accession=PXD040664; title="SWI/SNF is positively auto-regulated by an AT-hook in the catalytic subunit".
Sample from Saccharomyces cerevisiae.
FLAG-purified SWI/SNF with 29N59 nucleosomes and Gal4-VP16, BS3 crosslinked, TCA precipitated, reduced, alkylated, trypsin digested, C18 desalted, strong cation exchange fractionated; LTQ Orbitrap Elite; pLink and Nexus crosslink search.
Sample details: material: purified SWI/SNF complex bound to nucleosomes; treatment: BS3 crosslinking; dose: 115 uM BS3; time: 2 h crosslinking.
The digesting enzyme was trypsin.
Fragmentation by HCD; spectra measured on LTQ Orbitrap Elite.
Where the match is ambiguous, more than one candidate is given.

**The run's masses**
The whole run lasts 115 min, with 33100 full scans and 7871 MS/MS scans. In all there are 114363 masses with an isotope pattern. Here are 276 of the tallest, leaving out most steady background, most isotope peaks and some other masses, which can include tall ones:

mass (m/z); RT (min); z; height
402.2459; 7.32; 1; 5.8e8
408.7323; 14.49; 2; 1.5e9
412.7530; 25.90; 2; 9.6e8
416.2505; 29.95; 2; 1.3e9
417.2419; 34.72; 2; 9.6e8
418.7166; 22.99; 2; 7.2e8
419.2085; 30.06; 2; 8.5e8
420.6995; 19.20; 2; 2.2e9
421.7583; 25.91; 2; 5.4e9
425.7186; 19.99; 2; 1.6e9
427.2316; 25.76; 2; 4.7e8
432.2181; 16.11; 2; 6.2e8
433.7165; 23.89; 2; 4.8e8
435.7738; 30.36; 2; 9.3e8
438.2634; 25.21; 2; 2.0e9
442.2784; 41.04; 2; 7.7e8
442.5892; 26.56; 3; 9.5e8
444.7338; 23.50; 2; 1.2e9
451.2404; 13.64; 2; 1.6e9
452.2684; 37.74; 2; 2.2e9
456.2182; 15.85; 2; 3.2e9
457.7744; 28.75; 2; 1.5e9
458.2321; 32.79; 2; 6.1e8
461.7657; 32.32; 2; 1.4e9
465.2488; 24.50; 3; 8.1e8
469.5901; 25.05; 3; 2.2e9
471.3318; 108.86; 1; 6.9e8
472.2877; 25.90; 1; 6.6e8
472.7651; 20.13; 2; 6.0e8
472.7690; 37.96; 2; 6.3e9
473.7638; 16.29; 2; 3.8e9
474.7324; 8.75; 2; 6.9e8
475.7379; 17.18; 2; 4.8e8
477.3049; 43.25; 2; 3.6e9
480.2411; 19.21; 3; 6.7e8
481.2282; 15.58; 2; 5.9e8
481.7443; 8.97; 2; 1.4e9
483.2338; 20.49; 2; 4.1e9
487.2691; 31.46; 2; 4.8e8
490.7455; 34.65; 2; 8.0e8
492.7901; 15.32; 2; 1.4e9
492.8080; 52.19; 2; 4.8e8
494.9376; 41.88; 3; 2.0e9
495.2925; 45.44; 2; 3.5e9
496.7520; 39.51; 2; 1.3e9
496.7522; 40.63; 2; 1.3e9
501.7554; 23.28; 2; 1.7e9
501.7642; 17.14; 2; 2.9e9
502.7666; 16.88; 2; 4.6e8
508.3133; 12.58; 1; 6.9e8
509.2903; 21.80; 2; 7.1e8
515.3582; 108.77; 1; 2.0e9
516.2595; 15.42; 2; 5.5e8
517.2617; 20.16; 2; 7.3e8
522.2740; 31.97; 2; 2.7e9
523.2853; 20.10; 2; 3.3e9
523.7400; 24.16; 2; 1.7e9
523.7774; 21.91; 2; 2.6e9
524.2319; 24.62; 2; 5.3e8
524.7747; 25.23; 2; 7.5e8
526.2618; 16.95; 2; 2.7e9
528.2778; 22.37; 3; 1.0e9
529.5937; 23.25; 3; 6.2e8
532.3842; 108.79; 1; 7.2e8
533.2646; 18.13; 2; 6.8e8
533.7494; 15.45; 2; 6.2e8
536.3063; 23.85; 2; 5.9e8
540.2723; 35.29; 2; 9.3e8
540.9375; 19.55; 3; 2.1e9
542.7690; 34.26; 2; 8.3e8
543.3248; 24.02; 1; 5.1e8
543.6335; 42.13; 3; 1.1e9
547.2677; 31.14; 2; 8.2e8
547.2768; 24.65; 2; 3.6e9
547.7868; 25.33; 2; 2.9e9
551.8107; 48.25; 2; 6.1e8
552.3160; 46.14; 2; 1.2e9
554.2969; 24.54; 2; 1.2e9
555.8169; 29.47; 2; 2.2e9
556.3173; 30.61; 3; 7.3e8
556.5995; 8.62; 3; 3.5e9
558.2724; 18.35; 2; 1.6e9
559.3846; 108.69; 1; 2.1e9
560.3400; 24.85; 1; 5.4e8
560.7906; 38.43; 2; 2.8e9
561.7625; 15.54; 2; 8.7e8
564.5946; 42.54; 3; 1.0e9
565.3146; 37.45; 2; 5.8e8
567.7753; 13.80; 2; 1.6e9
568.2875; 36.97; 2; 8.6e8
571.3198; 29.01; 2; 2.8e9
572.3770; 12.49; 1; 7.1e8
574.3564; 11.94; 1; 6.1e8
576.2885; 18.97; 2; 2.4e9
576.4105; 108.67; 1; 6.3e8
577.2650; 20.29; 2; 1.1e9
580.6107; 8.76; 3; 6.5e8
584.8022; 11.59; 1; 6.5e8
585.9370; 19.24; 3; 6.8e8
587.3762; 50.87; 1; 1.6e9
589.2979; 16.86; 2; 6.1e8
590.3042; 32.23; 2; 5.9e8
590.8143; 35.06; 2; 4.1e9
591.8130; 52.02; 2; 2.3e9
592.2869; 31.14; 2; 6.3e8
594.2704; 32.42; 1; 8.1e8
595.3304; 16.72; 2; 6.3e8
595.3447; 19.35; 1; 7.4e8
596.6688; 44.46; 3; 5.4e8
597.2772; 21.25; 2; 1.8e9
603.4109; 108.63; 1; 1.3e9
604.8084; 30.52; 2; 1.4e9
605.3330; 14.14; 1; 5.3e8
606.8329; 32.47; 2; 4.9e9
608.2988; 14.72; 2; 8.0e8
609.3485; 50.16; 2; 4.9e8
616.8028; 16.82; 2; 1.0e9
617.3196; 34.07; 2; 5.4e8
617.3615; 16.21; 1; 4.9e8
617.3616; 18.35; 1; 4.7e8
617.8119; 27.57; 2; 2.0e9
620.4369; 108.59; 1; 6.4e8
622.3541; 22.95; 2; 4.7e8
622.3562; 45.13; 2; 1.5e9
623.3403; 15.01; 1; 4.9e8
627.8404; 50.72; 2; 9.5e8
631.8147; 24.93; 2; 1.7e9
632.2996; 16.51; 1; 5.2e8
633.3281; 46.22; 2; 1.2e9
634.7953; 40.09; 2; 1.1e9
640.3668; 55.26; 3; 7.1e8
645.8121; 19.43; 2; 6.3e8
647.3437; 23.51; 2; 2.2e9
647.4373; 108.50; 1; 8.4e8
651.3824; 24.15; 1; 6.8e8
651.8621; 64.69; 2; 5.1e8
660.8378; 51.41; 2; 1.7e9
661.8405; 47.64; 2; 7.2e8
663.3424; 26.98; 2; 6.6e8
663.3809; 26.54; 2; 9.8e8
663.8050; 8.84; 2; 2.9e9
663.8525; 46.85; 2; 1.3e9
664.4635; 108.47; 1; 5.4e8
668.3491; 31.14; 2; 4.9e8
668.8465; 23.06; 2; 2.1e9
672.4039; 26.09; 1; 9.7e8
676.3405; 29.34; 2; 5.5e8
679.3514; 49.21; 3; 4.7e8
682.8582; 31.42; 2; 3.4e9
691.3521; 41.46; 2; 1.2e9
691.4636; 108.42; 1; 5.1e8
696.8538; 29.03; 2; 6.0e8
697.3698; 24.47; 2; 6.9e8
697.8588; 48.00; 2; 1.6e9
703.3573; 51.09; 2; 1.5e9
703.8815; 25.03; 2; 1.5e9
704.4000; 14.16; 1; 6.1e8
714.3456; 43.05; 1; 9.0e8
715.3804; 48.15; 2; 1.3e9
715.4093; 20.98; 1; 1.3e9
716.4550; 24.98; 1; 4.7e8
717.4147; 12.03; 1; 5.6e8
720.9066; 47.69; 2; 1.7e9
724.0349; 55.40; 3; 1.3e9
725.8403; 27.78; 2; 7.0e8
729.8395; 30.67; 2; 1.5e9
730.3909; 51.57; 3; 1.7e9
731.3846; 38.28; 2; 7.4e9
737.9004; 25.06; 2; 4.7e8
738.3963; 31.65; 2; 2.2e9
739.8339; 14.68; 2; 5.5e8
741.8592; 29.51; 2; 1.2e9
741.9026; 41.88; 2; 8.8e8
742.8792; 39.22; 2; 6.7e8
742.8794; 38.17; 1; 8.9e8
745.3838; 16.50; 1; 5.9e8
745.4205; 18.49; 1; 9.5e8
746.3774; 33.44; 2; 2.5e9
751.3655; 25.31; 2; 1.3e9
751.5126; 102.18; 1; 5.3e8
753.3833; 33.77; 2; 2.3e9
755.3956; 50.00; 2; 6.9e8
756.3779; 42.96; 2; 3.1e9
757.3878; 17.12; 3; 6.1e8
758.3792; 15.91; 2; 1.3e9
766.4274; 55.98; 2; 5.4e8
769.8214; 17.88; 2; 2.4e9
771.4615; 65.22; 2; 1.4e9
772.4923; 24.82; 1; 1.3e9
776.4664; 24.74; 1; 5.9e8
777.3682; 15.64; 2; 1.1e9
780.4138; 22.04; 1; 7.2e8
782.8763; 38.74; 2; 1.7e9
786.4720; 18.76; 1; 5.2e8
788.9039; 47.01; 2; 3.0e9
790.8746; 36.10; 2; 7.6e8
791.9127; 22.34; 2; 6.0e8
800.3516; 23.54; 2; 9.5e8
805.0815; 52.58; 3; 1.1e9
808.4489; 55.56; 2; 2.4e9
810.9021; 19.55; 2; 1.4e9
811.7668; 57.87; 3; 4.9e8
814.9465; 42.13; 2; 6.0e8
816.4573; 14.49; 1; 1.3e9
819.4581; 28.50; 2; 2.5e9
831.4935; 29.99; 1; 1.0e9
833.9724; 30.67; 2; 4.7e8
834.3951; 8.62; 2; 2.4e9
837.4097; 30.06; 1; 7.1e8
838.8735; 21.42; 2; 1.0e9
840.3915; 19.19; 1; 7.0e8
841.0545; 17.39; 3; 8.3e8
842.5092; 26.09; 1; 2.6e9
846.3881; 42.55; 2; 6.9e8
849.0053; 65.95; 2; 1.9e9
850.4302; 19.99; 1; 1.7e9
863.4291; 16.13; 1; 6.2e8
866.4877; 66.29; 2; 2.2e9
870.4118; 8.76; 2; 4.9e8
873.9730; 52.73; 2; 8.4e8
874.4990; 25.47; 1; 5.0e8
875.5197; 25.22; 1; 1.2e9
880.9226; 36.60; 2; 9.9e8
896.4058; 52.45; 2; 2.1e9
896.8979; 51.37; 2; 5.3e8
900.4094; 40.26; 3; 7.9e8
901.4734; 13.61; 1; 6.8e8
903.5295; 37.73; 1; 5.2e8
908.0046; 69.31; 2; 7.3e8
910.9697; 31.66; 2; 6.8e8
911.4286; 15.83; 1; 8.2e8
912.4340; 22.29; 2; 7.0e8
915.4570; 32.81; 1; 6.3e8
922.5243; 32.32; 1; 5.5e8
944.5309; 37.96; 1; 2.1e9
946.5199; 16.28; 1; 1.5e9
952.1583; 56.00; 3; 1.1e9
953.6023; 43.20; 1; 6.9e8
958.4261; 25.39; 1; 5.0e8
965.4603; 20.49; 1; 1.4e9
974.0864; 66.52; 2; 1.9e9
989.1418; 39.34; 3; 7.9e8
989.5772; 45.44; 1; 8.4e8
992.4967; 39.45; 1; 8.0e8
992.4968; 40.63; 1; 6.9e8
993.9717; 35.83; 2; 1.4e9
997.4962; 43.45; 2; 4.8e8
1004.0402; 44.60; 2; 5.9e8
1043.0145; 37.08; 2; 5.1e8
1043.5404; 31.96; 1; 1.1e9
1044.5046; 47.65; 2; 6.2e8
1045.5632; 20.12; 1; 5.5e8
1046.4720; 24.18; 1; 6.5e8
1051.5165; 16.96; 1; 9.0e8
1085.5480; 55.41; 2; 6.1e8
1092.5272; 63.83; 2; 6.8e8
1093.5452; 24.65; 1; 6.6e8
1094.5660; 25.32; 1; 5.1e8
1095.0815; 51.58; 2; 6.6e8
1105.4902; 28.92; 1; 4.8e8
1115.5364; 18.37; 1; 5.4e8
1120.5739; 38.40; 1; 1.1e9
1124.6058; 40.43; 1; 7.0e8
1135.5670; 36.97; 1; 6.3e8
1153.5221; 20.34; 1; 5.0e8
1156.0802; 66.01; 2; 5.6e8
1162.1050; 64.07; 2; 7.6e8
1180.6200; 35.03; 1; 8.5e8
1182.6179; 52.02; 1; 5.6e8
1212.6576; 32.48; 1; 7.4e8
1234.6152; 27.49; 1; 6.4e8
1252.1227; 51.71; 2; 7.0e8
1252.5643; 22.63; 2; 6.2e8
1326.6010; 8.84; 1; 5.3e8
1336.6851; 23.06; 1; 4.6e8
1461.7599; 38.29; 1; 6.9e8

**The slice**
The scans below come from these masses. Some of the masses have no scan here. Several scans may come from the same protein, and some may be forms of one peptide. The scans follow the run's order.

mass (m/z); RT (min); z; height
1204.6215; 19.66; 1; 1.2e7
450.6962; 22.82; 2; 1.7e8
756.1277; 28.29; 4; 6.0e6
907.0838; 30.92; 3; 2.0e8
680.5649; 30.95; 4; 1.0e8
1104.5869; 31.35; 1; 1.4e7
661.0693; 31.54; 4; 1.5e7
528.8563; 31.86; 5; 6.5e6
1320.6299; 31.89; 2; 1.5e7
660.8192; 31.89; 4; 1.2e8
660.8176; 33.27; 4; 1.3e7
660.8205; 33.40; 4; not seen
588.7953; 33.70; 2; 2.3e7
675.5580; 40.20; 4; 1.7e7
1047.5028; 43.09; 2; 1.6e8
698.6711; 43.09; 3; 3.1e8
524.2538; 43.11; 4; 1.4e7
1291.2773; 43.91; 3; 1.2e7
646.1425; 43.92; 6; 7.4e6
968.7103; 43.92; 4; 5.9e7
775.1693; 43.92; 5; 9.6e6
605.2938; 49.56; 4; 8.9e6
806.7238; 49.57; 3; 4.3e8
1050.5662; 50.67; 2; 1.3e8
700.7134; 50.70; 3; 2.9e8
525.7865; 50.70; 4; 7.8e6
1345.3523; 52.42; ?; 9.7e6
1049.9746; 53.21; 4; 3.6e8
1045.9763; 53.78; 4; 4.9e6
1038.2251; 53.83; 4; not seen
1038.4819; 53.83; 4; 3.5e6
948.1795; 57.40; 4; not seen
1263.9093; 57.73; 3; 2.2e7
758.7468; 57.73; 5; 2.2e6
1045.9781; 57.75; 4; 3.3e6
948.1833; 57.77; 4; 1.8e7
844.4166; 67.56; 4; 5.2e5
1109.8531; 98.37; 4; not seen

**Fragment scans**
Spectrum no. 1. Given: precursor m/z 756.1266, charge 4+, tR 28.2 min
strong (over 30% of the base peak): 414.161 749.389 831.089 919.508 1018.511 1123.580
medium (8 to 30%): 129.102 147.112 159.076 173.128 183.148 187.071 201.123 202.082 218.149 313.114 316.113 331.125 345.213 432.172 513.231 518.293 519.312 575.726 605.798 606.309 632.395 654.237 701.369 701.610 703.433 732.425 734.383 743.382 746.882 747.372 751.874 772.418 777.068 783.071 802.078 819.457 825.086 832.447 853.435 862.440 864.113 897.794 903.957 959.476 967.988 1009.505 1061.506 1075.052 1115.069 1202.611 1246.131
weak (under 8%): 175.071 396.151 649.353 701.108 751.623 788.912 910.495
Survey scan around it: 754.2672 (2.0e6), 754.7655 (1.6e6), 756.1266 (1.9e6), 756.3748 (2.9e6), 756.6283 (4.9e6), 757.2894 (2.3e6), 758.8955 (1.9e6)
Identified fragments: 147.112 -> y1; 218.149 -> y2; 518.293 -> y5; 732.425 -> y7; 788.912 -> y14 2+; 853.435 -> y15 2+; 903.957 -> y16 2+; 967.988 -> y17 2+; 1018.511 -> y18 2+; 1075.052 -> y19 2+; 1123.580 -> y20 2+; 749.389 -> y20 3+; 783.071 -> y21 3+; 1202.611 -> y22 2+; 802.078 -> y22 3+; 1246.131 -> y23 2+; 831.089 -> y23 3+; 864.113 -> y24 3+; 897.794 -> y25 3+; 202.082 -> b2; 331.125 -> b3; 432.172 -> b4; 959.476 -> b18 2+; 129.102 -> y1-H2O; 201.123 -> y2-NH3; 1009.505 -> y18-H2O 2+; 1115.069 -> y20-NH3 2+; 313.114 -> b3-H2O; 414.161 -> b4-H2O; 513.231 -> b5-H2O; 751.623 -> parent-H2O 4+; 751.874 -> parent-NH3 4+; 159.076 -> int GT
Interpretation: NSQ[Deamidated]TVSGTPITQTESKKEENETISNVAK (50%) or N[Deamidated]SQTVSGTPITQTESKKEENETISNVAK (45%)
Protein: Transcription regulatory protein SNF2 (SNF2, P22082)

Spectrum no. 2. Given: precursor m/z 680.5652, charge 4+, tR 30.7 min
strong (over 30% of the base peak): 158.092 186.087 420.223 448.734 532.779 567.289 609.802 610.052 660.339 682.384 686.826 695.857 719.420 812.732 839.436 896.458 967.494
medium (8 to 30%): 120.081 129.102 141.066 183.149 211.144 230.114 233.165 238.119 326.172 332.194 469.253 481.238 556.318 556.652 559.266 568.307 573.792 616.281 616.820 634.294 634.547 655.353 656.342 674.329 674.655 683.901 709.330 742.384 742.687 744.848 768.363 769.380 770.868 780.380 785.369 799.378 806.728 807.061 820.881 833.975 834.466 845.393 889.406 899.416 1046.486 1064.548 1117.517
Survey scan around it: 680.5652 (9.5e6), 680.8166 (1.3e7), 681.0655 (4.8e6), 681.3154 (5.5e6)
Identified fragments: 332.194 -> y3; 469.253 -> y4; 655.353 -> y6; 742.384 -> y7; 839.436 -> y8; 420.223 -> y8 2+; 896.458 -> y9; 448.734 -> y9 2+; 967.494 -> y10; 1064.548 -> y11; 532.779 -> y11 2+; 709.330 -> y14 2+; 845.393 -> y24 3+; 634.294 -> y24 4+; 186.087 -> b2; 616.281 -> b11 2+; 744.848 -> b14 2+; 129.102 -> y1-H2O; 567.289 -> y12-H3PO4 2+; 616.820 -> y13-H3PO4 2+; 660.339 -> y14-H3PO4 2+; 695.857 -> y15-H3PO4 2+; 158.092 -> a2; 183.149 -> int PL-CO; 211.144 -> int PL; 326.172 -> int PLD; 120.081 -> imm(F); 634.547 -> y24 4+ isotope
Interpretation: NAPLDSKDENFASVS[Phospho]PAGPSSVHNAK (98%)
Protein: Transcription regulatory protein SNF2 (SNF2, P22082)

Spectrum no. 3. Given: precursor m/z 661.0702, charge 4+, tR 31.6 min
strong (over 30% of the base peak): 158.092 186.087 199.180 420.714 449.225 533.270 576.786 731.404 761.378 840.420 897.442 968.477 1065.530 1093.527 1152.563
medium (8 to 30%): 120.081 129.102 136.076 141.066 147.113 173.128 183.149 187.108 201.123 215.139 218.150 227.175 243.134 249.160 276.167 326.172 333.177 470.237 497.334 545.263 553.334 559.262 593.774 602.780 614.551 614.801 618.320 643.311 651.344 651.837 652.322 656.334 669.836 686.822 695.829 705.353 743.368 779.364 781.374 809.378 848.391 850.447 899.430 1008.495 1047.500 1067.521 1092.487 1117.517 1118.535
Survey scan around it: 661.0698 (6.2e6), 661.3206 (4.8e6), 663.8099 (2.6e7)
Identified fragments: 147.113 -> y1; 218.150 -> y2; 333.177 -> y3; 470.237 -> y4; 656.334 -> y6; 743.368 -> y7; 840.420 -> y8; 420.714 -> y8 2+; 897.442 -> y9; 449.225 -> y9 2+; 968.477 -> y10; 1065.530 -> y11; 533.270 -> y11 2+; 1152.563 -> y12; 576.786 -> y12 2+; 669.836 -> y14 2+; 705.353 -> y15 2+; 614.551 -> y24 4+; 186.087 -> b2; 129.102 -> y1-H2O; 201.123 -> y2-NH3; 779.364 -> b15-H2O 2+; 158.092 -> a2; 187.108 -> int SV; 326.172 -> int PLD; 120.081 -> imm(F); 614.801 -> y24 4+ isotope
Interpretation: NAPLDSKDENFASVSPAGPSSVHN[Deamidated]AK as its M+1 isotope (80%) or NAPLDSKDEN[Deamidated]FASVSPAGPSSVHN[Deamidated]AK (5%)
Protein: Transcription regulatory protein SNF2 (SNF2, P22082)

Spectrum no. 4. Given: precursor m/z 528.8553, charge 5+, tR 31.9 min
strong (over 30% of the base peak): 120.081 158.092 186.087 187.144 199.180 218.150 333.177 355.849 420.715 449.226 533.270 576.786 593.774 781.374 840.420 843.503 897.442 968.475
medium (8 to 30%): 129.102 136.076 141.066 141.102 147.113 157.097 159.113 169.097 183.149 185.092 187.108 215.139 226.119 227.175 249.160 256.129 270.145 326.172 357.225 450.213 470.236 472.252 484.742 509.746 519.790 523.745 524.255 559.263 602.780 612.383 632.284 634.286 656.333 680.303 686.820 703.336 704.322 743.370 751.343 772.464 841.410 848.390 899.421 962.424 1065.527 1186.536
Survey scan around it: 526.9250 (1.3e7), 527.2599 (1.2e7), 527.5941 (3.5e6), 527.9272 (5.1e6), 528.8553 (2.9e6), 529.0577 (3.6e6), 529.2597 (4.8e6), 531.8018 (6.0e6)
Identified fragments: 147.113 -> y1; 218.150 -> y2; 333.177 -> y3; 470.236 -> y4; 656.333 -> y6; 743.370 -> y7; 840.420 -> y8; 420.715 -> y8 2+; 897.442 -> y9; 449.226 -> y9 2+; 968.475 -> y10; 484.742 -> y10 2+; 1065.527 -> y11; 533.270 -> y11 2+; 355.849 -> y11 3+; 576.786 -> y12 2+; 186.087 -> b2; 841.410 -> b8; 129.102 -> y1-H2O; 158.092 -> a2; 141.102 -> int AP-CO; 157.097 -> int SP-CO; 159.113 -> int SV-CO; 169.097 -> int AP; 185.092 -> int SP; 187.108 -> int SV; 226.119 -> int PAG; 256.129 -> int SPA; 326.172 -> int PLD; 120.081 -> imm(F)
Interpretation: NAPLDSKDENFASVSPAGPSSVHN[Deamidated]AK (98%)
Protein: Transcription regulatory protein SNF2 (SNF2, P22082)

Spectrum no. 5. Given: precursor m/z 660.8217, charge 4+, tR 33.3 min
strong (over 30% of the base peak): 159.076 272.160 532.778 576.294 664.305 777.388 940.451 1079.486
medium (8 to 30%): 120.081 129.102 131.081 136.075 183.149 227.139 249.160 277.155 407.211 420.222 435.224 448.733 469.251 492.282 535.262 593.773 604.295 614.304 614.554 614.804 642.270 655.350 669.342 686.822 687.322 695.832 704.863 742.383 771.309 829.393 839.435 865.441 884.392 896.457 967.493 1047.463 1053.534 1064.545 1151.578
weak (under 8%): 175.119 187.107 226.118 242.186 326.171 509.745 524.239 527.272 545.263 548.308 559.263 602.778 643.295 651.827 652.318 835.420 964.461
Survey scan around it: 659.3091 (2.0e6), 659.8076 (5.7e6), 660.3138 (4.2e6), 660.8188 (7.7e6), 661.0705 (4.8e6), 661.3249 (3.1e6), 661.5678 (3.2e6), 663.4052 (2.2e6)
Identified fragments: 469.251 -> y4; 655.350 -> y6; 742.383 -> y7; 839.435 -> y8; 420.222 -> y8 2+; 896.457 -> y9; 448.733 -> y9 2+; 967.493 -> y10; 1064.545 -> y11; 532.778 -> y11 2+; 1151.578 -> y12; 576.294 -> y12 2+; 669.342 -> y14 2+; 704.863 -> y15 2+; 835.420 -> y17 2+; 614.304 -> y24 4+; 129.102 -> y1-H2O; 643.295 -> b12-NH3 2+; 940.451 -> b19-H2O 2+; 226.118 -> int PAG; 326.171 -> int PLD; 120.081 -> imm(F); 614.554 -> y24 4+ isotope; 614.804 -> y24 4+ 2nd isotope
Interpretation: NAPLDSKDENFASVSPAGPSSVHNAK as its M+1 isotope (55%) or N[Deamidated]APLDSKDENFASVSPAGPSSVHNAK (25%)
Protein: Transcription regulatory protein SNF2 (SNF2, P22082), if the peptide is right

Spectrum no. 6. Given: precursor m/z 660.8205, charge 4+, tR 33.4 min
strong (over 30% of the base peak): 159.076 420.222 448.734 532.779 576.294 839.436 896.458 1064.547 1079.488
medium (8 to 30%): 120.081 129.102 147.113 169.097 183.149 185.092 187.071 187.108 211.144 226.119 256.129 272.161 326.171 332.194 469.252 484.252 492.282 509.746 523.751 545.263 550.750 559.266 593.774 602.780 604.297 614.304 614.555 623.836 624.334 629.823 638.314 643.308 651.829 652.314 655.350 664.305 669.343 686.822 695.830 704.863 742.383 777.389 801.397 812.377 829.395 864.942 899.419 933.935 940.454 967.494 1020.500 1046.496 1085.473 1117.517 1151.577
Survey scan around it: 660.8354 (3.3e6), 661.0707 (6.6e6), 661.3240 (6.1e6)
Compared with scan 2, the neutral mass is about 78.98 Da lighter. The peaks in common include scan 2's y7, y8, y8 2+, y9, y9 2+, y10, y11 and y11 2+.
Identified fragments: 147.113 -> y1; 332.194 -> y3; 469.252 -> y4; 655.350 -> y6; 742.383 -> y7; 839.436 -> y8; 420.222 -> y8 2+; 896.458 -> y9; 448.734 -> y9 2+; 967.494 -> y10; 484.252 -> y10 2+; 1064.547 -> y11; 532.779 -> y11 2+; 1151.577 -> y12; 576.294 -> y12 2+; 669.343 -> y14 2+; 704.863 -> y15 2+; 614.304 -> y24 4+; 187.071 -> b2; 1085.473 -> b10; 129.102 -> y1-H2O; 159.076 -> a2; 256.129 -> a3; 169.097 -> int AP; 183.149 -> int PL-CO; 185.092 -> int SP; 187.108 -> int SV; 211.144 -> int PL; 226.119 -> int PAG; 326.171 -> int PLD; 120.081 -> imm(F); 614.555 -> y24 4+ isotope
Interpretation: N[Deamidated]APLDSKDENFASVSPAGPSSVHNAK (85%) or NAPLDSKDEN[Deamidated]FASVSPAGPSSVHNAK (10%)
Protein: Transcription regulatory protein SNF2 (SNF2, P22082)

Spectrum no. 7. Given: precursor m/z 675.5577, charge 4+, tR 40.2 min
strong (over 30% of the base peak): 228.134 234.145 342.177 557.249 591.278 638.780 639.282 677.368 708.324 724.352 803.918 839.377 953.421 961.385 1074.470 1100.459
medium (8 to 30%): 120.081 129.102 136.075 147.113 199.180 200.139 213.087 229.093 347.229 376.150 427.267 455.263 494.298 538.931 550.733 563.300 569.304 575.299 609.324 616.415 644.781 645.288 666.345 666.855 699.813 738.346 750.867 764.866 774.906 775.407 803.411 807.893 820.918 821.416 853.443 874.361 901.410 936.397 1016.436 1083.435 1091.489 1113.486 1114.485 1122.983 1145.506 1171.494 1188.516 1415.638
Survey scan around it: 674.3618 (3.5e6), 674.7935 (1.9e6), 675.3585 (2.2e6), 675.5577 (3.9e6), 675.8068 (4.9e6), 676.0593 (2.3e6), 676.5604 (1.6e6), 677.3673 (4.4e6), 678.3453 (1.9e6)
Identified fragments: 147.113 -> y1; 234.145 -> y2; 347.229 -> y3; 494.298 -> y4; 609.324 -> y5; 724.352 -> y6; 839.377 -> y7; 953.421 -> y8; 1100.459 -> y9; 550.733 -> y9 2+; 1171.494 -> y10; 1122.983 -> y20 2+; 228.134 -> b2; 342.177 -> b3; 455.263 -> b4; 1415.638 -> b13; 708.324 -> b13 2+; 764.866 -> b14 2+; 129.102 -> y1-H2O; 936.397 -> y8-NH3; 1083.435 -> y9-NH3; 591.278 -> b11-H2O 2+; 699.813 -> b13-NH3 2+; 200.139 -> a2; 427.267 -> a4; 229.093 -> int NN; 120.081 -> imm(F)
Interpretation: INNISAEDRADTDLAM[Oxidation]NDDDFLSK (99%)
Protein: Transcription regulatory protein SNF2 (SNF2, P22082)

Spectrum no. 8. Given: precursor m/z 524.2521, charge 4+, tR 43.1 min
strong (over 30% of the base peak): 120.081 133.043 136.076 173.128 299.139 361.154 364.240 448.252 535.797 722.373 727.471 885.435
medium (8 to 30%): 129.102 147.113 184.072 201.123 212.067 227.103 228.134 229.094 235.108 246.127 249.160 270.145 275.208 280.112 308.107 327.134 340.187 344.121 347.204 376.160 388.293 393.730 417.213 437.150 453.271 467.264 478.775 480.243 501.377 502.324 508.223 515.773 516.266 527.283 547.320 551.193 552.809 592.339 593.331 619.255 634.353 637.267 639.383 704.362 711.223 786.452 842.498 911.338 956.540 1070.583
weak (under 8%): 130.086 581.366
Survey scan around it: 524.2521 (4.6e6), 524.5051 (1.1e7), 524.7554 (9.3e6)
Identified fragments: 147.113 -> y1; 275.208 -> y2; 388.293 -> y3; 501.377 -> y4; 727.471 -> y6; 364.240 -> y6 2+; 842.498 -> y7; 956.540 -> y8; 478.775 -> y8 2+; 1070.583 -> y9; 535.797 -> y9 2+; 592.339 -> y10 2+; 201.123 -> b2; 361.154 -> b3; 508.223 -> b4; 637.267 -> b5; 911.338 -> b7; 129.102 -> y1-H2O; 130.086 -> y1-NH3; 527.283 -> y9-NH3 2+; 619.255 -> b5-H2O; 173.128 -> a2; 227.103 -> int PE; 228.134 -> int LN; 229.094 -> int NN; 280.112 -> int C[Carbamidomethyl]F-CO; 308.107 -> int C[Carbamidomethyl]F; 340.187 -> int PEI; 344.121 -> int NND; 437.150 -> int C[Carbamidomethyl]FE; 453.271 -> int PEIL; 551.193 -> int C[Carbamidomethyl]FEN; 581.366 -> int PEILK; 120.081 -> imm(F); 133.043 -> imm(C(cam))
Interpretation: SIC[Carbamidomethyl]FENC[Carbamidomethyl]LNNDPEILKK (99%)
Protein: SWI/SNF chromatin-remodeling complex subunit SWI1 (SWI1, P09547)

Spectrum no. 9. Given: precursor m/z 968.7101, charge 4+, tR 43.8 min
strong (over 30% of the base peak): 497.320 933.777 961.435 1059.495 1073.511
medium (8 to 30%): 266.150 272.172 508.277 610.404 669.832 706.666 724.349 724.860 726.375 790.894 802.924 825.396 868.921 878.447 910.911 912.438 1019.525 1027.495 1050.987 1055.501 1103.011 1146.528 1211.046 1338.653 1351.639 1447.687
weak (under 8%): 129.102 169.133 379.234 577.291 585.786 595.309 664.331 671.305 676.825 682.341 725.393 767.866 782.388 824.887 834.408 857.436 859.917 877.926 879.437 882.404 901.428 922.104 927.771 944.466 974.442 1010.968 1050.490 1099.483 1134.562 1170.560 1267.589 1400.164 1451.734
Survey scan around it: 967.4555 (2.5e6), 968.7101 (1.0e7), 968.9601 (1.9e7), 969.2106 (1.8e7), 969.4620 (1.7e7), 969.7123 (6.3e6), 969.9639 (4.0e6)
Identified fragments: 272.172 -> y2; 497.320 -> y4; 610.404 -> y5; 1134.562 -> y9; 1447.687 -> y12; 724.349 -> y12 2+; 767.866 -> y13 2+; 824.887 -> y14 2+; 882.404 -> y15 2+; 910.911 -> y16 2+; 961.435 -> y17 2+; 1010.968 -> y18 2+; 1059.495 -> y19 2+; 706.666 -> y19 3+; 1103.011 -> y20 2+; 1146.528 -> y21 2+; 1211.046 -> y22 2+; 1267.589 -> y23 2+; 1351.639 -> y25 2+; 901.428 -> y25 3+; 1400.164 -> y26 2+; 933.777 -> y26 3+; 857.436 -> b8; 944.466 -> b9; 1073.511 -> b10; 1170.560 -> b11; 585.786 -> b11 2+; 1338.653 -> b13; 669.832 -> b13 2+; 1451.734 -> b14; 726.375 -> b14 2+; 790.894 -> b15 2+; 834.408 -> b16 2+; 877.926 -> b17 2+; 1027.495 -> y19-CH4SO 2+; 1050.490 -> y19-H2O 2+; 1050.987 -> y19-NH3 2+; 1055.501 -> b10-H2O; 782.388 -> b15-NH3 2+; 868.921 -> b17-H2O 2+; 266.150 -> int PPA; 379.234 -> int PPAL; 508.277 -> int PPALE; 595.309 -> int PPALES
Interpretation: VKLEGSENSEPPALESSPVTGDNSPSEDFM[Oxidation]DIPKPR (99%)
Protein: Transcription regulatory protein SNF2 (SNF2, P22082)

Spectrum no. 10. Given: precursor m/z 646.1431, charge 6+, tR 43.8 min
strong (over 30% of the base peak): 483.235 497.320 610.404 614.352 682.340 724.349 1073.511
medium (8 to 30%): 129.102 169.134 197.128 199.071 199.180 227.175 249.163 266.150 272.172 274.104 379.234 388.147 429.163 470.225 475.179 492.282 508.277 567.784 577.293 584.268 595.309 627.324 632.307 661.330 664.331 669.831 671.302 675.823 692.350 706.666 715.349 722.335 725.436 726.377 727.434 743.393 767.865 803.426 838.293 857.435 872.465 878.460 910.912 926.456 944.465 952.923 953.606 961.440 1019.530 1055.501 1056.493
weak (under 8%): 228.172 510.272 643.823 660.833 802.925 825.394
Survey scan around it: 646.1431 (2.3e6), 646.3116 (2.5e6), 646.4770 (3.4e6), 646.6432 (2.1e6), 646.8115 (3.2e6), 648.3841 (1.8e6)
Same neutral mass as scan 9, in a different charge state and at about the same time. Shared peaks include that scan's y2, y4, y5, y12 2+, y13 2+, y16 2+, y17 2+ and y19 3+.
Identified fragments: 272.172 -> y2; 497.320 -> y4; 249.163 -> y4 2+; 610.404 -> y5; 725.436 -> y6; 872.465 -> y7; 1019.530 -> y8; 510.272 -> y8 2+; 567.784 -> y9 2+; 632.307 -> y10 2+; 675.823 -> y11 2+; 724.349 -> y12 2+; 483.235 -> y12 3+; 767.865 -> y13 2+; 910.912 -> y16 2+; 961.440 -> y17 2+; 706.666 -> y19 3+; 228.172 -> b2; 614.352 -> b6; 743.393 -> b7; 857.435 -> b8; 944.465 -> b9; 1073.511 -> b10; 669.831 -> b13 2+; 726.377 -> b14 2+; 926.456 -> b18 2+; 643.823 -> y11-CH4SO 2+; 692.350 -> y12-CH4SO 2+; 715.349 -> y12-H2O 2+; 952.923 -> y17-NH3 2+; 1055.501 -> b10-H2O; 1056.493 -> b10-NH3; 660.833 -> b13-H2O 2+; 169.134 -> int PV-CO; 197.128 -> int PV; 266.150 -> int PPA; 274.104 -> int EGS; 379.234 -> int PPAL; 388.147 -> int GSEN; 429.163 -> int PSED; 470.225 -> int PVTGD; 508.277 -> int PPALE; 584.268 -> int PVTGDN; 595.309 -> int PPALES; 661.330 -> b13-H2O 2+ isotope
Interpretation: VKLEGSENSEPPALESSPVTGDNSPSEDFM[Oxidation]DIPKPR (99%)
Protein: Transcription regulatory protein SNF2 (SNF2, P22082)

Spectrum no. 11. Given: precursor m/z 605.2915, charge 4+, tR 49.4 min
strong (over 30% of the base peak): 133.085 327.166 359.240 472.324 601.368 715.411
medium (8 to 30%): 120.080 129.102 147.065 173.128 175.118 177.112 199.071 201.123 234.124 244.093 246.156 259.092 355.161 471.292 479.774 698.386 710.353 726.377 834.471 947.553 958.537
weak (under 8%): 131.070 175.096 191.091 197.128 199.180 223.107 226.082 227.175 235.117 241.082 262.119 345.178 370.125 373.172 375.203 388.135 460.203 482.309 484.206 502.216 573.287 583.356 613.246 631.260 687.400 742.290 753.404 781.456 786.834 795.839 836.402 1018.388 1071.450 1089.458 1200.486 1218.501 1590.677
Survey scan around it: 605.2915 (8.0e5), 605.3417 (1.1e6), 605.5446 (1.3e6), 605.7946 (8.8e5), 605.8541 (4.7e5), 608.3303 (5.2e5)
Identified fragments: 175.118 -> y1; 246.156 -> y2; 359.240 -> y3; 472.324 -> y4; 601.368 -> y5; 715.411 -> y6; 373.172 -> b4; 502.216 -> b5; 631.260 -> b6; 1018.388 -> b9; 1590.677 -> b14; 795.839 -> b14 2+; 583.356 -> y5-H2O; 698.386 -> y6-NH3; 199.071 -> b2-H2O; 355.161 -> b4-H2O; 484.206 -> b5-H2O; 613.246 -> b6-H2O; 742.290 -> b7-H2O; 786.834 -> b14-H2O 2+; 345.178 -> a4; 199.180 -> int IL-CO; 226.082 -> int NE-H2O; 227.175 -> int IL; 241.082 -> int EE-H2O; 244.093 -> int NE; 259.092 -> int EE; 370.125 -> int EEE-H2O; 388.135 -> int EEE; 460.203 -> int KDSE
Interpretation: ESGVEEEEELKDSEINEILAR (99%)
Protein: Transcription regulatory protein SNF2 (SNF2, P22082)

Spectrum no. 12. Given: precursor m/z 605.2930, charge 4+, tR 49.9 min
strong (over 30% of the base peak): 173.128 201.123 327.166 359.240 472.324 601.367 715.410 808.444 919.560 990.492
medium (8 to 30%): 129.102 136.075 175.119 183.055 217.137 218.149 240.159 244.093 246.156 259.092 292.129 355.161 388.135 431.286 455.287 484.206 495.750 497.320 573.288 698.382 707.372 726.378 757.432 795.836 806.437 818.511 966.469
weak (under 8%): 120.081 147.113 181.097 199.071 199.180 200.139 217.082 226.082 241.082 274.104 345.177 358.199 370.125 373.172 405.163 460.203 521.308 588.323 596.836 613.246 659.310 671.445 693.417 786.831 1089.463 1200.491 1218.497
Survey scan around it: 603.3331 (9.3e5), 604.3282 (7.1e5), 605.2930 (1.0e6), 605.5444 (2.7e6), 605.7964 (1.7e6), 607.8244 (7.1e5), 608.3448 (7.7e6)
Same precursor as scan 11 and at about the same time. The peaks in common include that scan's b4, b14 2+, y1, y2, y3, y4, y5 and y6.
Identified fragments: 175.119 -> y1; 246.156 -> y2; 359.240 -> y3; 472.324 -> y4; 601.367 -> y5; 715.410 -> y6; 217.082 -> b2; 274.104 -> b3; 373.172 -> b4; 795.836 -> b14 2+; 698.382 -> y6-NH3; 199.071 -> b2-H2O; 355.161 -> b4-H2O; 484.206 -> b5-H2O; 613.246 -> b6-H2O; 786.831 -> b14-H2O 2+; 345.177 -> a4; 370.125 -> int EEE-H2O; 388.135 -> int EEE; 460.203 -> int KDSE
Interpretation: ESGVEEEEELKDSEINEILAR (99%)
Protein: Transcription regulatory protein SNF2 (SNF2, P22082)

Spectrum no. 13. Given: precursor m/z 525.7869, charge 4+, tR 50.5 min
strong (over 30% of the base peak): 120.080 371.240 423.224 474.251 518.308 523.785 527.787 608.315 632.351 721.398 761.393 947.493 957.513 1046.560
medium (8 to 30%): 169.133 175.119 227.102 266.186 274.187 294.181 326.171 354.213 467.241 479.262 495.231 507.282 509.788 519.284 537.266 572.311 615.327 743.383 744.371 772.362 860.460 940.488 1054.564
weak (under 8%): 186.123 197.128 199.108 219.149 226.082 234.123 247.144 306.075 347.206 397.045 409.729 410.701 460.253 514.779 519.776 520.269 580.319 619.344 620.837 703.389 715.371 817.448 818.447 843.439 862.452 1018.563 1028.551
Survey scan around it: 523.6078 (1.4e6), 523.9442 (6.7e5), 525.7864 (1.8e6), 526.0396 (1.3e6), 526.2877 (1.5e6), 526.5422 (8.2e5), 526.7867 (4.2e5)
Identified fragments: 175.119 -> y1; 274.187 -> y2; 371.240 -> y3; 186.123 -> y3 2+; 518.308 -> y4; 632.351 -> y5; 761.393 -> y6; 860.460 -> y7; 957.513 -> y8; 479.262 -> y8 2+; 1054.564 -> y9; 527.787 -> y9 2+; 495.231 -> b4; 608.315 -> b5; 721.398 -> b6; 818.447 -> b7; 409.729 -> b7 2+; 947.493 -> b8; 474.251 -> b8 2+; 1046.560 -> b9; 523.785 -> b9 2+; 572.311 -> b10 2+; 620.837 -> b11 2+; 354.213 -> y3-NH3; 615.327 -> y5-NH3; 743.383 -> y6-H2O; 744.371 -> y6-NH3; 843.439 -> y7-NH3; 940.488 -> y8-NH3; 703.389 -> b6-H2O; 1028.551 -> b9-H2O; 514.779 -> b9-H2O 2+; 580.319 -> a5; 1018.563 -> a9; 169.133 -> int VP-CO; 197.128 -> int VP; 199.108 -> int PE-CO; 227.102 -> int PE; 294.181 -> int VPP; 326.171 -> int PEV; 423.224 -> int PEVP; 537.266 -> int PPVEN; 619.344 -> int PEVPPV; 120.080 -> imm(F)
Interpretation: TQQHILPEVPPVENFPVR (99%)
Protein: Transcription initiation factor TFIID subunit 14 (TAF14, P35189)

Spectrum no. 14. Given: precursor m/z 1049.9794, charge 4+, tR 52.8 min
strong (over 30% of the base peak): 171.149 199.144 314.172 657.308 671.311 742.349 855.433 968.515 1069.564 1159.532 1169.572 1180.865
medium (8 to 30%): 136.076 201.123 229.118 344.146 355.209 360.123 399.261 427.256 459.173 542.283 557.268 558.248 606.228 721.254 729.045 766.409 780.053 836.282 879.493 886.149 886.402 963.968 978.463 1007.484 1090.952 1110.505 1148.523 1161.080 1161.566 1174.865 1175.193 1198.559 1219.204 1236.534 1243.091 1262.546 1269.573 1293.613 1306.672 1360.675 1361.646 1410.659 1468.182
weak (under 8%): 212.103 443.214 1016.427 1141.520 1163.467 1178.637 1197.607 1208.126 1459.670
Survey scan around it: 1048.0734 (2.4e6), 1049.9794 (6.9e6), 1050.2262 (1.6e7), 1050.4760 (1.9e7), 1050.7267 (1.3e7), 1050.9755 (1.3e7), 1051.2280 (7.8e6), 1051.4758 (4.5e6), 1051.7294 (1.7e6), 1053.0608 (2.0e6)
Identified fragments: 355.209 -> y3; 557.268 -> y5; 671.311 -> y6; 742.349 -> y7; 855.433 -> y8; 968.515 -> y9; 1069.564 -> y10; 1360.675 -> y12; 963.968 -> y17 2+; 1007.484 -> y18 2+; 1169.572 -> y21 2+; 780.053 -> y21 3+; 1243.091 -> y22 2+; 1293.613 -> y23 2+; 1410.659 -> y25 2+; 1468.182 -> y26 2+; 1180.865 -> y31 3+; 1219.204 -> y32 3+; 199.144 -> b2; 314.172 -> b3; 427.256 -> b4; 542.283 -> b5; 657.308 -> b6; 1163.467 -> b10; 201.123 -> y2-NH3; 1459.670 -> y26-NH3 2+; 171.149 -> a2; 399.261 -> a4; 212.103 -> int PN; 229.118 -> int DI; 344.146 -> int DID; 443.214 -> int VDID; 459.173 -> int DIDD; 606.228 -> int PDMM[Dioxidation]V; 721.254 -> int PDMM[Dioxidation]VD; 136.076 -> imm(Y)
Interpretation: VVDIDDPDMM[Dioxidation]VDSFTM[Oxidation]PNISHSNIDYQTLLANSDHAK (45%) or VVDIDDPDM[Dioxidation]MVDSFTM[Oxidation]PNISHSNIDYQTLLANSDHAK (40%)
Protein: Transcription regulatory protein SNF2 (SNF2, P22082)

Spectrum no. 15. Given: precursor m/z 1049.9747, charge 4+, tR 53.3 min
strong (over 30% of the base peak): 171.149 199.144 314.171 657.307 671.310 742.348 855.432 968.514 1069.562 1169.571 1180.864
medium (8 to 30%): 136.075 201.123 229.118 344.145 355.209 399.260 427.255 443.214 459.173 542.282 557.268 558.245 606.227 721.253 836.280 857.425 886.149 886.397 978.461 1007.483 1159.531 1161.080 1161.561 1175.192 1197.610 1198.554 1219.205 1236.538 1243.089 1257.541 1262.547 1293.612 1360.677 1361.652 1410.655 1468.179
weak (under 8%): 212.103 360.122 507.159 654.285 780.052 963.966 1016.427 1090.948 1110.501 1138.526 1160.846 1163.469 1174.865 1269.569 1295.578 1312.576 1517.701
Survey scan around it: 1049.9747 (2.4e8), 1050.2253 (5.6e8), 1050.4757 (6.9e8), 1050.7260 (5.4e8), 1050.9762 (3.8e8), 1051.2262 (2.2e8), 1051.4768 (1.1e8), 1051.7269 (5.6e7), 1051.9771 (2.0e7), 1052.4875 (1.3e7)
Identified fragments: 355.209 -> y3; 557.268 -> y5; 671.310 -> y6; 742.348 -> y7; 855.432 -> y8; 968.514 -> y9; 1069.562 -> y10; 1360.677 -> y12; 963.966 -> y17 2+; 1007.483 -> y18 2+; 1169.571 -> y21 2+; 780.052 -> y21 3+; 1243.089 -> y22 2+; 1293.612 -> y23 2+; 1410.655 -> y25 2+; 1468.179 -> y26 2+; 1517.701 -> y27 2+; 1180.864 -> y31 3+; 1219.205 -> y32 3+; 1257.541 -> y33 3+; 199.144 -> b2; 314.171 -> b3; 427.255 -> b4; 542.282 -> b5; 657.307 -> b6; 1163.469 -> b10; 201.123 -> y2-NH3; 654.285 -> y6-NH3; 171.149 -> a2; 399.260 -> a4; 212.103 -> int PN; 229.118 -> int DI; 344.145 -> int DID; 443.214 -> int VDID; 459.173 -> int DIDD; 507.159 -> int PDMM[Dioxidation]; 606.227 -> int PDMM[Dioxidation]V; 721.253 -> int PDMM[Dioxidation]VD; 136.075 -> imm(Y)
Interpretation: VVDIDDPDMM[Dioxidation]VDSFTM[Oxidation]PNISHSNIDYQTLLANSDHAK (50%) or VVDIDDPDM[Dioxidation]MVDSFTM[Oxidation]PNISHSNIDYQTLLANSDHAK (40%)
Protein: Transcription regulatory protein SNF2 (SNF2, P22082)

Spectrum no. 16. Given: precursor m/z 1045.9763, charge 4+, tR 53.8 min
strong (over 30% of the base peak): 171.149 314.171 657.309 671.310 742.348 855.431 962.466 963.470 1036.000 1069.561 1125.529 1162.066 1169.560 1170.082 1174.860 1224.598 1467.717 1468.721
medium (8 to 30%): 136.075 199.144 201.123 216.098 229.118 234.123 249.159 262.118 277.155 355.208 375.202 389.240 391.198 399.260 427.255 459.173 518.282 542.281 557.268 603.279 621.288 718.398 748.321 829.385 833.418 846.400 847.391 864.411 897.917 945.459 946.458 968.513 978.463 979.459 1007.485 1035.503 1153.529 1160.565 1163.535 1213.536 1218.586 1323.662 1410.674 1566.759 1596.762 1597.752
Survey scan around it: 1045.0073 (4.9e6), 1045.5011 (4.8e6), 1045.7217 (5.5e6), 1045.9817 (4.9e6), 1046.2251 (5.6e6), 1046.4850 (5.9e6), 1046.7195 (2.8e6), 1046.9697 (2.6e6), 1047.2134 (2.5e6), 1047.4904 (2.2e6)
Identified fragments: 355.208 -> y3; 557.268 -> y5; 671.310 -> y6; 742.348 -> y7; 855.431 -> y8; 968.513 -> y9; 1069.561 -> y10; 1007.485 -> y18 2+; 1410.674 -> y25 2+; 199.144 -> b2; 314.171 -> b3; 427.255 -> b4; 542.281 -> b5; 657.309 -> b6; 201.123 -> y2-NH3; 1160.565 -> y21-H2O 2+; 171.149 -> a2; 399.260 -> a4; 459.173 -> int DIDD; 136.075 -> imm(Y)
Interpretation: VVDIDDPDMM[Oxidation]VDSFTM[Oxidation]PNISHSNIDYQTLLANSDHAK (40%) or VVDIDDPDM[Oxidation]MVDSFTM[Oxidation]PNISHSNIDYQTLLANSDHAK (35%) or VVDIDDPDM[Oxidation]M[Oxidation]VDSFTMPNISHSNIDYQTLLANSDHAK (15%)
Protein: Transcription regulatory protein SNF2 (SNF2, P22082)

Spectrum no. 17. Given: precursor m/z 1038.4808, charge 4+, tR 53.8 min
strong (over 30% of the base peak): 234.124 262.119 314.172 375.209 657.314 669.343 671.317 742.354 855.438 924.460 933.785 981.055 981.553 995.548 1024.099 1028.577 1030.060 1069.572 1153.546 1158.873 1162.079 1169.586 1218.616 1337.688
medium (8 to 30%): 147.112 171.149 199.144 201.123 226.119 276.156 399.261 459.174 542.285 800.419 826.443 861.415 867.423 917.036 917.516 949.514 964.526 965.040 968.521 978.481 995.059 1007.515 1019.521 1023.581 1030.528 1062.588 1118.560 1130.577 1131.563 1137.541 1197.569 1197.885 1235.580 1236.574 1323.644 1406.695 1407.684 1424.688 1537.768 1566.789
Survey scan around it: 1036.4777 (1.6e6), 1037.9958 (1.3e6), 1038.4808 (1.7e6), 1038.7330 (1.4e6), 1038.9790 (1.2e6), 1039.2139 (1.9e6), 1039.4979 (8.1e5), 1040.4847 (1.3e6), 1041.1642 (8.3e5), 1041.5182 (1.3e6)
Identified fragments: 147.112 -> y1; 671.317 -> y6; 742.354 -> y7; 855.438 -> y8; 968.521 -> y9; 1069.572 -> y10; 1169.586 -> y21 2+; 199.144 -> b2; 314.172 -> b3; 542.285 -> b5; 657.314 -> b6; 201.123 -> y2-NH3; 171.149 -> a2; 399.261 -> int TLLA; 459.174 -> int DIDD
Interpretation: VVDIDDPDMMVDSFTMPNISHSNIDYQTLLANSDHAK as its M+2 isotope (85%)
Protein: Transcription regulatory protein SNF2 (SNF2, P22082)

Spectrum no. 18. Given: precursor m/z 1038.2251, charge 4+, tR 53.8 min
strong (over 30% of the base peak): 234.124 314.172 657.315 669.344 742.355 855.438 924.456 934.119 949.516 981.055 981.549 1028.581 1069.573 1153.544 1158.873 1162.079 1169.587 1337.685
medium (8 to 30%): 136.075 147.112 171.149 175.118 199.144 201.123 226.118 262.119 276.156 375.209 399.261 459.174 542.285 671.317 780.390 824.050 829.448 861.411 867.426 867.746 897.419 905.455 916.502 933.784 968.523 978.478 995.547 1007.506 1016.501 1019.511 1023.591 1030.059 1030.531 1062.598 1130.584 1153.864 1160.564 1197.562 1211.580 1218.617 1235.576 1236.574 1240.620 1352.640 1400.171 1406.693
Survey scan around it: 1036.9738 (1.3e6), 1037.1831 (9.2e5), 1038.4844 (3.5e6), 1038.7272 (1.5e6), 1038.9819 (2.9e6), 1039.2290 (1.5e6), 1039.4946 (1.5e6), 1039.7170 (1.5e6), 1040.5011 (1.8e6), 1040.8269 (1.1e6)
Identified fragments: 147.112 -> y1; 671.317 -> y6; 742.355 -> y7; 855.438 -> y8; 968.523 -> y9; 1069.573 -> y10; 1169.587 -> y21 2+; 199.144 -> b2; 314.172 -> b3; 542.285 -> b5; 657.315 -> b6; 201.123 -> y2-NH3; 171.149 -> a2; 399.261 -> int TLLA; 459.174 -> int DIDD; 136.075 -> imm(Y)
Interpretation: VVDIDDPDMMVDSFTMPNISHSNIDYQTLLANSDHAK as its M+1 isotope (85%)
Protein: Transcription regulatory protein SNF2 (SNF2, P22082)

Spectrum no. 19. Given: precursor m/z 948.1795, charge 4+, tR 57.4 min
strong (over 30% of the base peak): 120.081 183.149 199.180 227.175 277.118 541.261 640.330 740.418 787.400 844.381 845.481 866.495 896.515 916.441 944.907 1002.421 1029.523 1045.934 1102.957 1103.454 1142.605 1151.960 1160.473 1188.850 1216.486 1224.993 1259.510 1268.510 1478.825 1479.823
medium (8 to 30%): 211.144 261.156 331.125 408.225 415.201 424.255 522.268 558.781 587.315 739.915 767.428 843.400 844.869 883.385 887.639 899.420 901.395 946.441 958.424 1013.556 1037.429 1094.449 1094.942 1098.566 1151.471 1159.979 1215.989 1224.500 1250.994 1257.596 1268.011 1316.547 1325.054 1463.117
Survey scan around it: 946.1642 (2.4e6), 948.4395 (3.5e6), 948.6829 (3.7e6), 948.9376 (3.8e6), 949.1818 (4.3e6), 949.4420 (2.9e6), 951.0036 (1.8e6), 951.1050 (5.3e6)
Identified fragments: 261.156 -> y2; 408.225 -> y3; 522.268 -> y4; 843.400 -> y7; 958.424 -> y8; 1257.596 -> y11; 901.395 -> y16 2+; 944.907 -> y17 2+; 1002.421 -> y18 2+; 1045.934 -> y19 2+; 1102.957 -> y20 2+; 1159.979 -> y21 2+; 1224.500 -> y22 2+; 1268.011 -> y23 2+; 883.385 -> y24 3+; 227.175 -> b2; 767.428 -> b7; 866.495 -> b8; 1013.556 -> b9; 1142.605 -> b10; 1037.429 -> y19-NH3 2+; 1094.449 -> y20-NH3 2+; 1151.471 -> y21-NH3 2+; 1215.989 -> y22-NH3 2+; 1259.510 -> y23-NH3 2+; 199.180 -> a2; 331.125 -> int SNE; 541.261 -> int PLSNE; 640.330 -> int PLSNEV; 120.081 -> imm(F); 1094.942 -> y20-NH3 2+ isotope; 1103.454 -> y20 2+ isotope; 1216.486 -> y22-NH3 2+ isotope; 1224.993 -> y22 2+ isotope
Interpretation: ILPLSNEVFEISENNSDSNSNNN[Deamidated]GNKDSSFNFNK (65%) or ILPLSNEVFEISENNSDSNSN[Deamidated]NNGNKDSSFNFNK (10%) or ILPLSNEVFEISENNSDSNSNN[Deamidated]NGNKDSSFNFNK (10%) or ILPLSNEVFEISENNSDSN[Deamidated]SNNNGNKDSSFNFNK (5%)
Protein: SWI/SNF chromatin-remodeling complex subunit SWI1 (SWI1, P09547)

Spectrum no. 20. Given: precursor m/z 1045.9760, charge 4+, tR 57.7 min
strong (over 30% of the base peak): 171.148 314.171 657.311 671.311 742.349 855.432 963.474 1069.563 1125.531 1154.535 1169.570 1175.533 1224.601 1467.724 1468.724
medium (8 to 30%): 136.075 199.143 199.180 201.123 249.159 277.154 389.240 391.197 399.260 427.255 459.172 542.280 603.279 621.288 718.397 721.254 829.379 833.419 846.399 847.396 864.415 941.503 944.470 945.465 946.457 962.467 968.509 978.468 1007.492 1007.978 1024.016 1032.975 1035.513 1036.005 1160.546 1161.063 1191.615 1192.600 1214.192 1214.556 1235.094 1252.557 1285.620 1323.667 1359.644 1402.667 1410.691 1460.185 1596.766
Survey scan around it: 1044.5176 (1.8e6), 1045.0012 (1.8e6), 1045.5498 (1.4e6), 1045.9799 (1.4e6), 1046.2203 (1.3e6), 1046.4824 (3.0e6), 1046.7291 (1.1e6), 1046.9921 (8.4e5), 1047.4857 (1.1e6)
Identified fragments: 671.311 -> y6; 742.349 -> y7; 855.432 -> y8; 968.509 -> y9; 1069.563 -> y10; 1007.492 -> y18 2+; 1169.570 -> y21 2+; 1235.094 -> y22 2+; 1285.620 -> y23 2+; 1402.667 -> y25 2+; 1460.185 -> y26 2+; 1175.533 -> y31 3+; 199.143 -> b2; 314.171 -> b3; 427.255 -> b4; 542.280 -> b5; 657.311 -> b6; 201.123 -> y2-NH3; 1161.063 -> y21-NH3 2+; 171.148 -> a2; 399.260 -> a4; 459.172 -> int DIDD; 721.254 -> int PDM[Oxidation]M[Oxidation]VD; 136.075 -> imm(Y)
Interpretation: VVDIDDPDM[Oxidation]M[Oxidation]VDSFTMPNISHSNIDYQTLLANSDHAK (90%)
Protein: Transcription regulatory protein SNF2 (SNF2, P22082)

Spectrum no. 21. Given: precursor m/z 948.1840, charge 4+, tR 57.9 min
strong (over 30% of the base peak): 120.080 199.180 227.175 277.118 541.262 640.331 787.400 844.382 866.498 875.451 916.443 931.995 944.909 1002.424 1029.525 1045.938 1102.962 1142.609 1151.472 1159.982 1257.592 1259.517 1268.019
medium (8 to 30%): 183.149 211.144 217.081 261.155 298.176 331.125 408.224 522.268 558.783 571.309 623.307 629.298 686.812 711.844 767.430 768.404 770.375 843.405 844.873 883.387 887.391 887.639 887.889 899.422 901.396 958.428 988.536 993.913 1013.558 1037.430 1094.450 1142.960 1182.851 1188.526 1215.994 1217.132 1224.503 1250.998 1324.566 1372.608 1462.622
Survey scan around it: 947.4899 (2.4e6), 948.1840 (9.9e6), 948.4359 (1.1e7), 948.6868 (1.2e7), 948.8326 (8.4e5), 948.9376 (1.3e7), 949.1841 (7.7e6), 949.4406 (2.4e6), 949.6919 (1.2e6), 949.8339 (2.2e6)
Identified fragments: 261.155 -> y2; 408.224 -> y3; 522.268 -> y4; 843.405 -> y7; 958.428 -> y8; 1257.592 -> y11; 629.298 -> y11 2+; 1372.608 -> y12; 686.812 -> y12 2+; 844.382 -> y15 2+; 901.396 -> y16 2+; 944.909 -> y17 2+; 1002.424 -> y18 2+; 1045.938 -> y19 2+; 1102.962 -> y20 2+; 1159.982 -> y21 2+; 1224.503 -> y22 2+; 1268.019 -> y23 2+; 1324.566 -> y24 2+; 883.387 -> y24 3+; 1462.622 -> y26 2+; 1188.526 -> y32 3+; 227.175 -> b2; 767.430 -> b7; 866.498 -> b8; 1013.558 -> b9; 1142.609 -> b10; 993.913 -> y18-NH3 2+; 1037.430 -> y19-NH3 2+; 1094.450 -> y20-NH3 2+; 1151.472 -> y21-NH3 2+; 1215.994 -> y22-NH3 2+; 1259.517 -> y23-NH3 2+; 199.180 -> a2; 183.149 -> int LP-CO; 211.144 -> int LP; 217.081 -> int SE; 277.118 -> int FE; 298.176 -> int PLS; 331.125 -> int SNE; 541.262 -> int PLSNE; 640.331 -> int PLSNEV; 120.080 -> imm(F)
Interpretation: ILPLSNEVFEISENNSDSNSNNN[Deamidated]GNKDSSFNFNK (98%)
Protein: SWI/SNF chromatin-remodeling complex subunit SWI1 (SWI1, P09547)

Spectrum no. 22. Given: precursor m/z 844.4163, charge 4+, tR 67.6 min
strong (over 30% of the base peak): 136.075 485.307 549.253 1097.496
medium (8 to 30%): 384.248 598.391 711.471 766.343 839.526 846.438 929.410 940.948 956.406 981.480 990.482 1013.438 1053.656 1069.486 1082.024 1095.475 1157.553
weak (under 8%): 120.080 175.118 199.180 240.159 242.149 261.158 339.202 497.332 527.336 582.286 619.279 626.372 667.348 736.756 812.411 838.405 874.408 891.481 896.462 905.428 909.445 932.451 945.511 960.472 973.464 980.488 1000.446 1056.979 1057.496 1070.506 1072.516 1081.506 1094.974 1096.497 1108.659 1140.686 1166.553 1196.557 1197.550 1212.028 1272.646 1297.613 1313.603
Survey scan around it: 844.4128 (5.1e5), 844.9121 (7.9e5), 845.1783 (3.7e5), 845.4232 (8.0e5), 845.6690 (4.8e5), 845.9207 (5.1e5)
Identified fragments: 485.307 -> y4; 598.391 -> y5; 711.471 -> y6; 839.526 -> y7; 874.408 -> b15 2+; 1013.438 -> b17 2+; 1094.974 -> b18 2+; 1212.028 -> b20 2+; 199.180 -> a2; 339.202 -> int PLQ; 136.075 -> imm(Y); 1095.475 -> b18 2+ isotope
Interpretation: LLNDEC[Carbamidomethyl]TESTREN[Deamidated]ALYDYYALQLLPLQK (45%) or LLN[Deamidated]DEC[Carbamidomethyl]TESTRENALYDYYALQLLPLQK (35%)
Protein: Transcription regulatory protein SNF2 (SNF2, P22082), if the peptide is right

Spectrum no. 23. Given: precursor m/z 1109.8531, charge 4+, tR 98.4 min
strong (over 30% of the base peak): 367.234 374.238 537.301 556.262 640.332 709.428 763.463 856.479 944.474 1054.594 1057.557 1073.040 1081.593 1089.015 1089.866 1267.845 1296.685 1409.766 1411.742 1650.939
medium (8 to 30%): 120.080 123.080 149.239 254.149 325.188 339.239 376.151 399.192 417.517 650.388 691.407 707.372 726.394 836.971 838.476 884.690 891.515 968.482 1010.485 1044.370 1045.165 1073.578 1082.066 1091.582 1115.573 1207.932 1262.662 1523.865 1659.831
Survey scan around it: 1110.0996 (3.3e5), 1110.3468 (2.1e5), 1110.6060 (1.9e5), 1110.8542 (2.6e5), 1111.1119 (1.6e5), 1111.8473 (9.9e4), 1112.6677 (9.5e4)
Identified fragments: 374.238 -> y3; 537.301 -> y4; 650.388 -> y5; 763.463 -> y6; 891.515 -> y7; 1296.685 -> y10; 1409.766 -> y11; 1650.939 -> y13; 1081.593 -> y18 2+; 1262.662 -> y21 2+; 709.428 -> b7; 856.479 -> b8; 1054.594 -> b10; 1411.742 -> b13; 640.332 -> y10-NH3 2+; 254.149 -> b3-H2O; 367.234 -> b4-H2O; 691.407 -> b7-H2O; 838.476 -> b8-H2O; 556.262 -> int PTDLE; 120.080 -> imm(F)
Interpretation: IASIPNLFPTDLEIFQLFTNPSVDIQIINQYQLLYNLK (90%)
Protein: SWI/SNF chromatin-remodeling complex subunit SWI1 (SWI1, P09547)

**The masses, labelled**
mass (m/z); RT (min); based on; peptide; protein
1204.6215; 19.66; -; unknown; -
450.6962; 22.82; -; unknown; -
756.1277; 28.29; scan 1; NSQ[Deamidated]TVSGTPITQTESKKEENETISNVAK (site uncertain); SNF2
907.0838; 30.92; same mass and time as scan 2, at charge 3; NAPLDSKDENFASVS[Phospho]PAGPSSVHNAK; SNF2
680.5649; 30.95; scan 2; NAPLDSKDENFASVS[Phospho]PAGPSSVHNAK; SNF2
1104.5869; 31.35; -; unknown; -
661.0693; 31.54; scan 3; NAPLDSKDENFASVSPAGPSSVHN[Deamidated]AK as its M+1 isotope (uncertain); SNF2
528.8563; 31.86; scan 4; NAPLDSKDENFASVSPAGPSSVHN[Deamidated]AK; SNF2
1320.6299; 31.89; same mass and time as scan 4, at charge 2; NAPLDSKDENFASVSPAGPSSVHN[Deamidated]AK; SNF2
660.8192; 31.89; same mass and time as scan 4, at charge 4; NAPLDSKDENFASVSPAGPSSVHN[Deamidated]AK; SNF2
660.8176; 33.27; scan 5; NAPLDSKDENFASVSPAGPSSVHNAK as its M+1 isotope (uncertain); SNF2, if the peptide is right
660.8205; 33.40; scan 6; N[Deamidated]APLDSKDENFASVSPAGPSSVHNAK (site uncertain); SNF2
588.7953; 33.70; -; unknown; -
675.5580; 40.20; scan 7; INNISAEDRADTDLAM[Oxidation]NDDDFLSK; SNF2
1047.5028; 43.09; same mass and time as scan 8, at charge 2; SIC[Carbamidomethyl]FENC[Carbamidomethyl]LNNDPEILKK; SWI1
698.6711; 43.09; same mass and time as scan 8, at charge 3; SIC[Carbamidomethyl]FENC[Carbamidomethyl]LNNDPEILKK; SWI1
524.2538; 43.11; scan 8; SIC[Carbamidomethyl]FENC[Carbamidomethyl]LNNDPEILKK; SWI1
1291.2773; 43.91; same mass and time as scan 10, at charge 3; VKLEGSENSEPPALESSPVTGDNSPSEDFM[Oxidation]DIPKPR; SNF2
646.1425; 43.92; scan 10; VKLEGSENSEPPALESSPVTGDNSPSEDFM[Oxidation]DIPKPR; SNF2
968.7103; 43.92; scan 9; VKLEGSENSEPPALESSPVTGDNSPSEDFM[Oxidation]DIPKPR; SNF2
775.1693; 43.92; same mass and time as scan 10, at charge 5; VKLEGSENSEPPALESSPVTGDNSPSEDFM[Oxidation]DIPKPR; SNF2
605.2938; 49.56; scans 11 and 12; ESGVEEEEELKDSEINEILAR; SNF2
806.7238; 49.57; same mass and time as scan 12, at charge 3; ESGVEEEEELKDSEINEILAR; SNF2
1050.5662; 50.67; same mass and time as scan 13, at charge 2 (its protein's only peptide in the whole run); TQQHILPEVPPVENFPVR; TAF14 (rests on one peptide)
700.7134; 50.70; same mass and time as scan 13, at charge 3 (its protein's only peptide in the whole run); TQQHILPEVPPVENFPVR; TAF14 (rests on one peptide)
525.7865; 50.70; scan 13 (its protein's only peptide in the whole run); TQQHILPEVPPVENFPVR; TAF14 (rests on one peptide)
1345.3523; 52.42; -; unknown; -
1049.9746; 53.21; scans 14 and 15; VVDIDDPDMM[Dioxidation]VDSFTM[Oxidation]PNISHSNIDYQTLLANSDHAK (site uncertain); SNF2
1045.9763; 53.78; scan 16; VVDIDDPDMM[Oxidation]VDSFTM[Oxidation]PNISHSNIDYQTLLANSDHAK (site uncertain); SNF2
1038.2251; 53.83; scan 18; VVDIDDPDMMVDSFTMPNISHSNIDYQTLLANSDHAK as its M+1 isotope; SNF2
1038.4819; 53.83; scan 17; VVDIDDPDMMVDSFTMPNISHSNIDYQTLLANSDHAK as its M+2 isotope; SNF2
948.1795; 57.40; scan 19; ILPLSNEVFEISENNSDSNSNNN[Deamidated]GNKDSSFNFNK (site uncertain); SWI1
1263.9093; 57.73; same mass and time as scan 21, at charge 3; ILPLSNEVFEISENNSDSNSNNN[Deamidated]GNKDSSFNFNK; SWI1
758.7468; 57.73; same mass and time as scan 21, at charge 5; ILPLSNEVFEISENNSDSNSNNN[Deamidated]GNKDSSFNFNK; SWI1
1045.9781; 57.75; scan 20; VVDIDDPDM[Oxidation]M[Oxidation]VDSFTMPNISHSNIDYQTLLANSDHAK; SNF2
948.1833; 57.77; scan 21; ILPLSNEVFEISENNSDSNSNNN[Deamidated]GNKDSSFNFNK; SWI1
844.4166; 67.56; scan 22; LLNDEC[Carbamidomethyl]TESTREN[Deamidated]ALYDYYALQLLPLQK (only a guess); SNF2, if the peptide is right
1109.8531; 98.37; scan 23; IASIPNLFPTDLEIFQLFTNPSVDIQIINQYQLLYNLK; SWI1

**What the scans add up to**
- Scans 1, 2, 3, 4, 6, 7, 9, 10, 11, 12, 14, 15, 16, 17, 18 and 20: 6 peptides of Transcription regulatory protein SNF2 (SNF2, P22082). These scans cover residues 344-369, 376-403, 440-476, 1269-1289, 1418-1441 and 1455-1490 of its 1703 residues. Scans 5 and 22 may belong here too.
- Scans 8, 19, 21 and 23: 3 peptides of SWI/SNF chromatin-remodeling complex subunit SWI1 (SWI1, P09547). These scans cover residues 1154-1187 and 1252-1306 of its 1314 residues.